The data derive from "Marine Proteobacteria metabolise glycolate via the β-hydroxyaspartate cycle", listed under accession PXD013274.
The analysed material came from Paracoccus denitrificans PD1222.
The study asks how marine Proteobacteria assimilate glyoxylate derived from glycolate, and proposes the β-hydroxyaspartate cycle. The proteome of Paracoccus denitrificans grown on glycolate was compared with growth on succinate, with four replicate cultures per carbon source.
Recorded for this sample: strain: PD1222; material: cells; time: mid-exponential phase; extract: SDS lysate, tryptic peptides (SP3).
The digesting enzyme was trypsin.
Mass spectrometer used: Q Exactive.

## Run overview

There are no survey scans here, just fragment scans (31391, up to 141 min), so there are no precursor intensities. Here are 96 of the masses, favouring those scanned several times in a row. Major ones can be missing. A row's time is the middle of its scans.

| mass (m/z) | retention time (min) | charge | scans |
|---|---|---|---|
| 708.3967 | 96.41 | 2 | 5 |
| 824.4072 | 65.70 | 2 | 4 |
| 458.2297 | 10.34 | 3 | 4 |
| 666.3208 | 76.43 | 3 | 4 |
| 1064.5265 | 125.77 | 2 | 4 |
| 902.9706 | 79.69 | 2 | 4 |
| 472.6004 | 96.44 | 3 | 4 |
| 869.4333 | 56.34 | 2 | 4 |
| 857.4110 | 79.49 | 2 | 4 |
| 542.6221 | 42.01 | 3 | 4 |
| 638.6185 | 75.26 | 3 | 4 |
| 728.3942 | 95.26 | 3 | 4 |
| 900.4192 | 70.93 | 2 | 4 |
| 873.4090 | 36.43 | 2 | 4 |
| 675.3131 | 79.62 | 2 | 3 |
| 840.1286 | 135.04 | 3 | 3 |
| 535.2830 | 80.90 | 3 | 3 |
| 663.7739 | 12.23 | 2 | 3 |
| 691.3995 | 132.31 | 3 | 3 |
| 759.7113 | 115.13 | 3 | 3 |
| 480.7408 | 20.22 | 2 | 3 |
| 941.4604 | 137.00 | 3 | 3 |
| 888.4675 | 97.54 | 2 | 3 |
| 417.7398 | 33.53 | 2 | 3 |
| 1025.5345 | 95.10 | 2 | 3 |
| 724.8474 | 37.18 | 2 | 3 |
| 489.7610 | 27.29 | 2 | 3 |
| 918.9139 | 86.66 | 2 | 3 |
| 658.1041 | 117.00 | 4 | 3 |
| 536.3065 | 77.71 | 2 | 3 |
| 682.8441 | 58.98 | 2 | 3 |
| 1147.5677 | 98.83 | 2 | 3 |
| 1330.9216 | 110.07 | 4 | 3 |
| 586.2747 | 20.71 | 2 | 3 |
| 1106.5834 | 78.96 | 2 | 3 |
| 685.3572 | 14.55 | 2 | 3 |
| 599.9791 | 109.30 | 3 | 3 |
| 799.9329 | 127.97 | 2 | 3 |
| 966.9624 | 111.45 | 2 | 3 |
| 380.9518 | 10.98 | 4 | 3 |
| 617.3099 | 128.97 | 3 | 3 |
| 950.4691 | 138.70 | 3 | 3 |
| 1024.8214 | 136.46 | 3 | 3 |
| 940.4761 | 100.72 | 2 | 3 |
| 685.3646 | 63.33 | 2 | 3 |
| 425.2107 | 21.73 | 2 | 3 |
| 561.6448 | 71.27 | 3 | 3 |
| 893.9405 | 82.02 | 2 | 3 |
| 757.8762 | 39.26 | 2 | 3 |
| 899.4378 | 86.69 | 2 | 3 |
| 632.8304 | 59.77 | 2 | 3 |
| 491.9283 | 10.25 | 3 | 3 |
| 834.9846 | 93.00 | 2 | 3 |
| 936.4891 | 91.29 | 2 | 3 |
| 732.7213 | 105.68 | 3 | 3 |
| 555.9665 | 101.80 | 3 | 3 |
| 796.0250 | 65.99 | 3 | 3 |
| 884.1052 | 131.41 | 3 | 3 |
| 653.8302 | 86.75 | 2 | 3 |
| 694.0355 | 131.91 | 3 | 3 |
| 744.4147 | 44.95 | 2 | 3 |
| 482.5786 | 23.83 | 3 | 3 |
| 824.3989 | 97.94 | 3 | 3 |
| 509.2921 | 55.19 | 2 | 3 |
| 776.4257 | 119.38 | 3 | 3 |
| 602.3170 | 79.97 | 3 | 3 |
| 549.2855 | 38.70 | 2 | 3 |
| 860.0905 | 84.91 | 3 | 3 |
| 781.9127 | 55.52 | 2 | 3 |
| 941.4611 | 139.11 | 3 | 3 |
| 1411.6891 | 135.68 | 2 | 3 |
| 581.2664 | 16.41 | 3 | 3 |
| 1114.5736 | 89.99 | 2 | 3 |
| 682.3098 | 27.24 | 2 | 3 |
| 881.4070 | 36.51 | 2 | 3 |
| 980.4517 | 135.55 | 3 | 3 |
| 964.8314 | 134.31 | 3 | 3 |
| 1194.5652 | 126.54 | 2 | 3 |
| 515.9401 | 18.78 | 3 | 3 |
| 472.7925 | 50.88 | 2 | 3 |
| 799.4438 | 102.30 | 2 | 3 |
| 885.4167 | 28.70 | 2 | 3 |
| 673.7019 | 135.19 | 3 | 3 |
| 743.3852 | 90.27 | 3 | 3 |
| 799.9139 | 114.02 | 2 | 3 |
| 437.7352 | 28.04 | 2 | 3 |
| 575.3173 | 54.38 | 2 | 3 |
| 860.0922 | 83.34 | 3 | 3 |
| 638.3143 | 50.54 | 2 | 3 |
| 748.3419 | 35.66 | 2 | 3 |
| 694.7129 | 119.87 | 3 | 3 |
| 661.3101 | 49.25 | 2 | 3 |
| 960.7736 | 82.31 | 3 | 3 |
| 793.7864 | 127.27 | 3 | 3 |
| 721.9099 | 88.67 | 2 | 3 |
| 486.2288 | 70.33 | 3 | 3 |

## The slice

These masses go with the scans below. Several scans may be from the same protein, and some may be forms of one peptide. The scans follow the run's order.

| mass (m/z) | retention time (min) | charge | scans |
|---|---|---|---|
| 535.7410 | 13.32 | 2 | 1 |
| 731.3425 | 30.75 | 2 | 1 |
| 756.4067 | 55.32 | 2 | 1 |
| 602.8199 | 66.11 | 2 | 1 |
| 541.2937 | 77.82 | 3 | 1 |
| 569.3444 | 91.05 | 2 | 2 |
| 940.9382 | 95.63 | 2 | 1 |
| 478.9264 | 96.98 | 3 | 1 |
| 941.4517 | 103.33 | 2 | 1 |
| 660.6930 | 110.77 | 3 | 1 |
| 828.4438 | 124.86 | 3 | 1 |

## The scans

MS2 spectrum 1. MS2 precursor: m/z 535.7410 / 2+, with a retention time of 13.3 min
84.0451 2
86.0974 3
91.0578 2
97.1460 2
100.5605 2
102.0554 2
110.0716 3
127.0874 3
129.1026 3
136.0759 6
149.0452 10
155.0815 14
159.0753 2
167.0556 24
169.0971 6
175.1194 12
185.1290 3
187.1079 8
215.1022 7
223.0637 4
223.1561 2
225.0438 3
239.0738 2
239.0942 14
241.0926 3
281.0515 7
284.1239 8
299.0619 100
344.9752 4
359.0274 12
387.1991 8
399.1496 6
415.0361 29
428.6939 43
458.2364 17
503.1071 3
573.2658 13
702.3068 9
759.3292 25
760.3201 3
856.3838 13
Likeliest peptide: VDPGEDAPDR
Chance of being right: 99%
Could also be: nothing close
Peak assignments: 84.0451 imm E-H2O | 102.0554 imm E | 175.1194 y1 | 187.1079 a2 | 215.1022 b2 | 284.1239 int PGE | 387.1991 y3 | 399.1496 int DPGE | 428.6939 y8^2+ | 458.2364 y4 | 573.2658 y5 | 702.3068 y6 | 759.3292 y7 | 856.3838 y8

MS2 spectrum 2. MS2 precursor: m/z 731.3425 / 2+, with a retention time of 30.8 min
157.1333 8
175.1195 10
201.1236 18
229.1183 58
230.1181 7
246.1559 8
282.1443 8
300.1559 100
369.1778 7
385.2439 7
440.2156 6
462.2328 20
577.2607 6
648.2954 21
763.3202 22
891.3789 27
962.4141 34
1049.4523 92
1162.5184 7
Likeliest peptide: IDALSAQDADSEAR
Chance of being right: 99%
Could also be: nothing close
Peak assignments: 175.1195 y1 | 201.1236 a2 | 229.1183 b2 | 246.1559 y2 | 282.1443 b3-H2O | 300.1559 b3 | 462.2328 y4 | 577.2607 y5 | 648.2954 y6 | 763.3202 y7 | 891.3789 y8 | 962.4141 y9 | 1049.4523 y10 | 1162.5184 y11

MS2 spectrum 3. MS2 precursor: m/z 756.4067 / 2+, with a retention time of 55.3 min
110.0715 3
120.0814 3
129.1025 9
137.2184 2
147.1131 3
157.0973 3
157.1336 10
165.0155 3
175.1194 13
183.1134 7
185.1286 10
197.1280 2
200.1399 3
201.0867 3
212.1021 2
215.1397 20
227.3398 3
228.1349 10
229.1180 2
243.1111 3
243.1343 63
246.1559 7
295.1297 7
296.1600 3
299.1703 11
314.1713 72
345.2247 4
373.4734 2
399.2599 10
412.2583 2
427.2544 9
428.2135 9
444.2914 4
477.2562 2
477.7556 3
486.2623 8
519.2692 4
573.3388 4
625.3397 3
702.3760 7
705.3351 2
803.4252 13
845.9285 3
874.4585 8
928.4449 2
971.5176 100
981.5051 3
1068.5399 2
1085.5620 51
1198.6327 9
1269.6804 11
Likeliest peptide: IEAINPATEEVVAR
Chance of being right: 99%
Could also be: nothing close
Peak assignments: 157.1336 int AI-CO | 175.1194 y1 | 185.1286 int AI | 200.1399 int IN-CO | 201.0867 int EA | 212.1021 int NP | 215.1397 a2 | 228.1349 int IN | 229.1180 int EV | 243.1343 b2 | 246.1559 y2 | 296.1600 b3-H2O | 299.1703 int AIN | 314.1713 b3 | 345.2247 y3 | 399.2599 a4 | 427.2544 b4 | 428.2135 int EAIN | 444.2914 y4 | 477.2562 y9-H2O^2+ | 477.7556 y9-NH3^2+ | 486.2623 y9^2+ | 573.3388 y5 | 702.3760 y6 | 803.4252 y7 | 874.4585 y8 | 971.5176 y9 | 1085.5620 y10 | 1198.6327 y11 | 1269.6804 y12

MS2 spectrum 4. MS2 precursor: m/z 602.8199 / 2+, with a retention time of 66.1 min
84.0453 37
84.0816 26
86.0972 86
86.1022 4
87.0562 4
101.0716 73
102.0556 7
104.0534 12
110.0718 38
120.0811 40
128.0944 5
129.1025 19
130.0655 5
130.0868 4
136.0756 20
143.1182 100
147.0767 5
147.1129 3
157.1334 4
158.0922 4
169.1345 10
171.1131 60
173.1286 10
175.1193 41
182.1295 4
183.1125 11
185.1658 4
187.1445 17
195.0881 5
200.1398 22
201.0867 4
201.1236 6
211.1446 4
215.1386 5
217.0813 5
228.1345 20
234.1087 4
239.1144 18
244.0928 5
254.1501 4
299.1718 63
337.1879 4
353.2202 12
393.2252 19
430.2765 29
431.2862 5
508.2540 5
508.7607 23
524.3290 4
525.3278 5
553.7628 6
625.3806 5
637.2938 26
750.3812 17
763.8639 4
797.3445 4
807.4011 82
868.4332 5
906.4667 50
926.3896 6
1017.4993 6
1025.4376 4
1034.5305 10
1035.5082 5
Likeliest peptide: AVQVGIEDAFR
Chance of being right: 99%
Could also be: nothing close
Peak assignments: 84.0453 imm E-H2O | 86.0972 imm L/I | 101.0716 imm Q | 102.0556 imm E | 120.0811 imm F | 143.1182 a2 | 158.0922 y1-NH3 | 171.1131 b2 | 175.1193 y1 | 200.1398 int VQ-CO | 228.1345 int VQ | 299.1718 b3 | 393.2252 y3 | 508.2540 y4 | 508.7607 y9-H2O^2+ | 637.2938 y5 | 750.3812 y6 | 807.4011 y7 | 906.4667 y8 | 1017.4993 y9-NH3 | 1034.5305 y9

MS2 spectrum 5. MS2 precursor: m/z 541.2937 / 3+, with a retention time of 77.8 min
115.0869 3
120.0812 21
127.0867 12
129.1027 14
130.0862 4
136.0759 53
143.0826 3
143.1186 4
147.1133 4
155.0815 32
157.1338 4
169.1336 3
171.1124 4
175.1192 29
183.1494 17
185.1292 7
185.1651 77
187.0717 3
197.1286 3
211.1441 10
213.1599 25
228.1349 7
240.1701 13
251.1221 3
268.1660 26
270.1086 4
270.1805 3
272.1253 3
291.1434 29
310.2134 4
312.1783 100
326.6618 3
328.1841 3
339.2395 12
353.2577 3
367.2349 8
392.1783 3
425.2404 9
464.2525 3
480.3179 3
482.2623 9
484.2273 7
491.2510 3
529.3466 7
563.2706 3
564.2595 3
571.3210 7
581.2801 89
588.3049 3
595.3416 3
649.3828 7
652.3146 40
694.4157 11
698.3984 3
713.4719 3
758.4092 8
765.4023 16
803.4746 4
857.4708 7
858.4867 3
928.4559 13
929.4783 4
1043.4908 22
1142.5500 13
Likeliest peptide: VLGPIVDYIAPGDHR
Chance of being right: 99%
Could also be: nothing close
Peak assignments: 127.0867 int GP-CO | 136.0759 imm Y | 143.1186 int LG-CO | 155.0815 int GP | 157.1338 int IA-CO | 171.1124 int LG | 175.1192 y1 | 183.1494 int PI-CO | 185.1292 int IA | 185.1651 a2 | 211.1441 int PI | 213.1599 b2 | 268.1660 int LGP | 270.1086 int PGD | 270.1805 b3 | 291.1434 y5^2+ | 310.2134 int PIV | 312.1783 y2 | 326.6618 y6^2+ | 328.1841 int IVD | 339.2395 a4 | 367.2349 b4 | 425.2404 int PIVD | 480.3179 b5 | 484.2273 y4 | 491.2510 int IVDY | 563.2706 y5-H2O | 564.2595 y5-NH3 | 581.2801 y5 | 588.3049 int PIVDY | 652.3146 y6 | 694.4157 b7 | 765.4023 y7 | 857.4708 b8 | 928.4559 y8 | 1043.4908 y9 | 1142.5500 y10

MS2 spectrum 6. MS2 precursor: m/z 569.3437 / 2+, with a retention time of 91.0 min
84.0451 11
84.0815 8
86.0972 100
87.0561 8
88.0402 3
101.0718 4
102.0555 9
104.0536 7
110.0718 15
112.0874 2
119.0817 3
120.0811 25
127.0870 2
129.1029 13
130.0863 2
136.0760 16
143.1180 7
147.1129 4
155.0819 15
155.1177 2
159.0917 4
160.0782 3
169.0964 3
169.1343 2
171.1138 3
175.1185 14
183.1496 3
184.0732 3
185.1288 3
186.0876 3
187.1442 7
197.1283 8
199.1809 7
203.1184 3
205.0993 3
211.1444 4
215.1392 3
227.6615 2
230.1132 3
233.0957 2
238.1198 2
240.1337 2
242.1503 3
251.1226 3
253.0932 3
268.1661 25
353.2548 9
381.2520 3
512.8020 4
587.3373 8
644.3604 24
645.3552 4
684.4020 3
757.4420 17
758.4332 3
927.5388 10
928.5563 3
Likeliest peptide: LPGLIGPMLAR
Chance of being right: 99%
Could also be: nothing close
Peak assignments: 86.0972 imm L/I | 104.0536 imm M | 112.0874 imm R-NH3 | 127.0870 int PG-CO | 143.1180 int GL-CO | 155.0819 int PG | 171.1138 int GL | 175.1185 y1 | 183.1496 a2 | 185.1288 int LA | 211.1444 b2 | 268.1661 b3 | 353.2548 a4 | 381.2520 b4 | 512.8020 y10^2+ | 587.3373 y5 | 644.3604 y6 | 757.4420 y7 | 927.5388 y9

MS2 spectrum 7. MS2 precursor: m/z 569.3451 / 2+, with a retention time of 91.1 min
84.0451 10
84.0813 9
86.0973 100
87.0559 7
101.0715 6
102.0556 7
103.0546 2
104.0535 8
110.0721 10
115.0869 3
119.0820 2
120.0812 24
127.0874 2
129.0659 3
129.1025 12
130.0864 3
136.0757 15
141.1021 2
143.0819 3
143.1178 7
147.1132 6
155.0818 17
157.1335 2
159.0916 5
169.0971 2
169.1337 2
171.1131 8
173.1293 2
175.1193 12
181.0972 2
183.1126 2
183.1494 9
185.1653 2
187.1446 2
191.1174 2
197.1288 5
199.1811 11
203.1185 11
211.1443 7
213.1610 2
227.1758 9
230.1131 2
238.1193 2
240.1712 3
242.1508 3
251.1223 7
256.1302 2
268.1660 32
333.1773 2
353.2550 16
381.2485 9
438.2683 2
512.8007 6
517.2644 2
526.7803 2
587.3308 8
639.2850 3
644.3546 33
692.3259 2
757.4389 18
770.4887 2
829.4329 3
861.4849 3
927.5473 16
The same precursor as scan 6 and at about the same time. Shared peaks include that scan's b3, b4, y1, y5, y6, y7, y9 and y10^2+.
Likeliest peptide: LPGLIGPMLAR
Chance of being right: 99%
Could also be: nothing close
Peak assignments: 86.0973 imm L/I | 104.0535 imm M | 127.0874 int PG-CO | 143.1178 int GL-CO | 155.0818 int PG | 171.1131 int GL | 175.1193 y1 | 183.1494 a2 | 199.1811 int LI-CO | 211.1443 b2 | 227.1758 int LI | 240.1712 a3 | 268.1660 b3 | 353.2550 a4 | 381.2485 b4 | 438.2683 int PGLIG | 512.8007 y10^2+ | 587.3308 y5 | 644.3546 y6 | 757.4389 y7 | 927.5473 y9

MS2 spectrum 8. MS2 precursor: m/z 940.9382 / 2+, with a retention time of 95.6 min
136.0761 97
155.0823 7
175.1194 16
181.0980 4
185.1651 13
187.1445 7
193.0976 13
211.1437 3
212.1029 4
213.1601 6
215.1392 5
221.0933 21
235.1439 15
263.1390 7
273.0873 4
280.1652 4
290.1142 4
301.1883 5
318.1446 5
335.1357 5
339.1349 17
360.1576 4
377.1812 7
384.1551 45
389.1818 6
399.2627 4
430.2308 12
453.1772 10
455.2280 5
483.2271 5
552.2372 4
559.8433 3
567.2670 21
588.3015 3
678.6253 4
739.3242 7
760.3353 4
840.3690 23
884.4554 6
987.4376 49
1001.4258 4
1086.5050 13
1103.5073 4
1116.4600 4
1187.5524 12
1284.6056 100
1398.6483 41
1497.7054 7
Likeliest peptide: GYYVNPTVFTGDNFMR
Chance of being right: 99%
Could also be: nothing close
Peak assignments: 136.0761 imm Y | 175.1194 y1 | 193.0976 a2 | 212.1029 int NP | 221.0933 b2 | 235.1439 int YV-CO | 263.1390 int YV | 377.1812 int YVN | 384.1551 b3 | 455.2280 a4 | 483.2271 b4 | 567.2670 y4 | 739.3242 y6 | 840.3690 y7 | 987.4376 y8 | 1086.5050 y9 | 1187.5524 y10 | 1284.6056 y11 | 1398.6483 y12 | 1497.7054 y13

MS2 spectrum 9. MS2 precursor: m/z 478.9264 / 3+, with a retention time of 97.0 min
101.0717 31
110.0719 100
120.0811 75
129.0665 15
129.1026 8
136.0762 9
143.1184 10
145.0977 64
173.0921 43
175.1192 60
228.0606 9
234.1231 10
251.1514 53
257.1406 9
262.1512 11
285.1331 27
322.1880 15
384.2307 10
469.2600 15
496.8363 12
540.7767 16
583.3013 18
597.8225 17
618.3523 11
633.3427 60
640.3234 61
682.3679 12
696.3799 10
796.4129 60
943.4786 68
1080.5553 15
Likeliest peptide: AGILHFGVGNFFR
Chance of being right: 99%
Could also be: nothing close
Peak assignments: 101.0717 a2 | 110.0719 imm H | 120.0811 imm F | 129.0665 b2 | 175.1192 y1 | 251.1514 int LH | 257.1406 int HF-CO | 285.1331 int HF | 322.1880 y2 | 469.2600 y3 | 540.7767 y9^2+ | 583.3013 y4 | 640.3234 y5 | 682.3679 y12^2+ | 696.3799 b7 | 796.4129 y7 | 943.4786 y8 | 1080.5553 y9

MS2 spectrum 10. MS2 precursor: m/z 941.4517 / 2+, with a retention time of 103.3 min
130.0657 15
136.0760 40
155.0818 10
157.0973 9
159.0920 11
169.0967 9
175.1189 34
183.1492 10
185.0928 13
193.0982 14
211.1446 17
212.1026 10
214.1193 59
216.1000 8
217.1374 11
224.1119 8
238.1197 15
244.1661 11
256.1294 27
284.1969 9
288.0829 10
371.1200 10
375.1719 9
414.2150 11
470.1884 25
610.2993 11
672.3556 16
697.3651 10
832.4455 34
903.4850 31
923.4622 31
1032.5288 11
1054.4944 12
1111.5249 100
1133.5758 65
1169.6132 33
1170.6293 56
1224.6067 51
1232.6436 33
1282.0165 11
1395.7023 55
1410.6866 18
Likeliest peptide: TDPSAWLGMAEIYGGTGR
Chance of being right: 90%
Could also be: nothing close
Peak assignments: 136.0760 imm Y | 159.0920 imm W | 175.1189 y1 | 216.1000 int GGT | 238.1197 int PSA-H2O | 256.1294 int PSA | 610.2993 y6 | 923.4622 y9 | 1054.4944 y10 | 1111.5249 y11 | 1224.6067 y12 | 1410.6866 y13

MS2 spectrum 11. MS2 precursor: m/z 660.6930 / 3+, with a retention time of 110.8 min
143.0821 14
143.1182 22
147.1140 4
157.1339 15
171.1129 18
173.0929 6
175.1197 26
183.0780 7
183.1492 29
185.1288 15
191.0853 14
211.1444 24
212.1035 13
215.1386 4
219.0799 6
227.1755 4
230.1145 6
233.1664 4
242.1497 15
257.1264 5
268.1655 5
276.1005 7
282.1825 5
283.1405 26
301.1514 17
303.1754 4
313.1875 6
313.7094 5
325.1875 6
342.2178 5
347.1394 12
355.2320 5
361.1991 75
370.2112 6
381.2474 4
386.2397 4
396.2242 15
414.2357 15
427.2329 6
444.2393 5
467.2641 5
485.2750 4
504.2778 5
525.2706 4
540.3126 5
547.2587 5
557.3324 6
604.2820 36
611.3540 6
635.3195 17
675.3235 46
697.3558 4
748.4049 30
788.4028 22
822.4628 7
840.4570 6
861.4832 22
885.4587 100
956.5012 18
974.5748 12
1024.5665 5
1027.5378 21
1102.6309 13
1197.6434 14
Likeliest peptide: GATALAGGALGLAAPLAGADWR
Chance of being right: 99%
Could also be: nothing close
Peak assignments: 143.0821 int AA | 143.1182 int LG-CO | 157.1339 int AL-CO | 171.1129 int LG | 173.0929 int AT | 175.1197 y1 | 183.1492 int PL-CO | 185.1288 int AL | 211.1444 int PL | 212.1035 b3-H2O | 230.1145 b3 | 242.1497 int LAG | 257.1264 int AGGA | 282.1825 int APL | 283.1405 b4-H2O | 301.1514 b4 | 313.1875 int ALAG | 355.2320 int ALGL | 361.1991 y2 | 386.2397 a5 | 396.2242 b5-H2O | 414.2357 b5 | 467.2641 b6-H2O | 485.2750 b6 | 525.2706 int PLAGAD | 547.2587 y4 | 604.2820 y5 | 675.3235 y6 | 748.4049 y16^2+ | 788.4028 y7 | 822.4628 b11-H2O | 840.4570 b11 | 885.4587 y8 | 956.5012 y9 | 1024.5665 b13 | 1027.5378 y10 | 1197.6434 y12

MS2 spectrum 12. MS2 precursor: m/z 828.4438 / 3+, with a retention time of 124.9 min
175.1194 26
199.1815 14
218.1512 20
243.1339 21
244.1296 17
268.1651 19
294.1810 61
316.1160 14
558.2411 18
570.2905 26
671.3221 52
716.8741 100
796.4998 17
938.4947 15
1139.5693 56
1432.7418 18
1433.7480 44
Likeliest peptide: IEADEIIPAVPPVPGTDLGAYFAK
Chance of being right: 90%
Could also be: nothing close
Peak assignments: 218.1512 y2 | 243.1339 b2 | 268.1651 int PAV | 294.1810 int VPP | 316.1160 int EAD | 558.2411 b5 | 570.2905 y11^2+ | 671.3221 b6 | 716.8741 y14^2+ | 1139.5693 y11 | 1432.7418 y14

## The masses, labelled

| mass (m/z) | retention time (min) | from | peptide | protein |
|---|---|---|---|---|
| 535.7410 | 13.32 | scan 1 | VDPGEDAPDR | 3-deoxy-D-manno-octulosonic acid transferase (A1B564) |
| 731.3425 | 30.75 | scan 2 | IDALSAQDADSEAR | 3-deoxy-D-manno-octulosonic acid transferase (A1B564) |
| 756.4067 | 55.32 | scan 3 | IEAINPATEEVVAR | aldehyde dehydrogenase (NAD(+)) (A1B745) |
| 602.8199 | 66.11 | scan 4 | AVQVGIEDAFR | aldehyde dehydrogenase (NAD(+)) (A1B745) |
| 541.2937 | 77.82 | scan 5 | VLGPIVDYIAPGDHR | Mannitol dehydrogenase, C-terminal domain (A1B9P7) |
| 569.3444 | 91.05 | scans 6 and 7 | LPGLIGPMLAR | 3-deoxy-D-manno-octulosonic acid transferase (A1B564) |
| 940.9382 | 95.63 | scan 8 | GYYVNPTVFTGDNFMR | aldehyde dehydrogenase (NAD(+)) (A1B745) |
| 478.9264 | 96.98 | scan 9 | AGILHFGVGNFFR | Mannitol dehydrogenase, C-terminal domain (A1B9P7) |
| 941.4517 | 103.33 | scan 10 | TDPSAWLGMAEIYGGTGR | Mannitol dehydrogenase, C-terminal domain (A1B9P7) |
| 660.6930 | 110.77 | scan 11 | GATALAGGALGLAAPLAGADWR | 3-deoxy-D-manno-octulosonic acid transferase (A1B564) |
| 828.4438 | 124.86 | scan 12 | IEADEIIPAVPPVPGTDLGAYFAK | Mannitol dehydrogenase, C-terminal domain (A1B9P7) |

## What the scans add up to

- Scans 1, 2, 6, 7 and 11: 4 peptides of 3-deoxy-D-manno-octulosonic acid transferase (Pden_2571, A1B564). These scans cover residues 5-26, 150-174 and 199-208 of its 399 residues.
- Scans 3, 4 and 8: 3 peptides of aldehyde dehydrogenase (NAD(+)) (Pden_3260, A1B745). These scans cover residues 21-34, 262-272 and 357-372 of its 470 residues.
- Scans 5, 9, 10 and 12: 4 peptides of Mannitol dehydrogenase, C-terminal domain (Pden_4177, A1B9P7). These scans cover residues 26-38, 96-110, 331-354 and 440-457 of its 487 residues.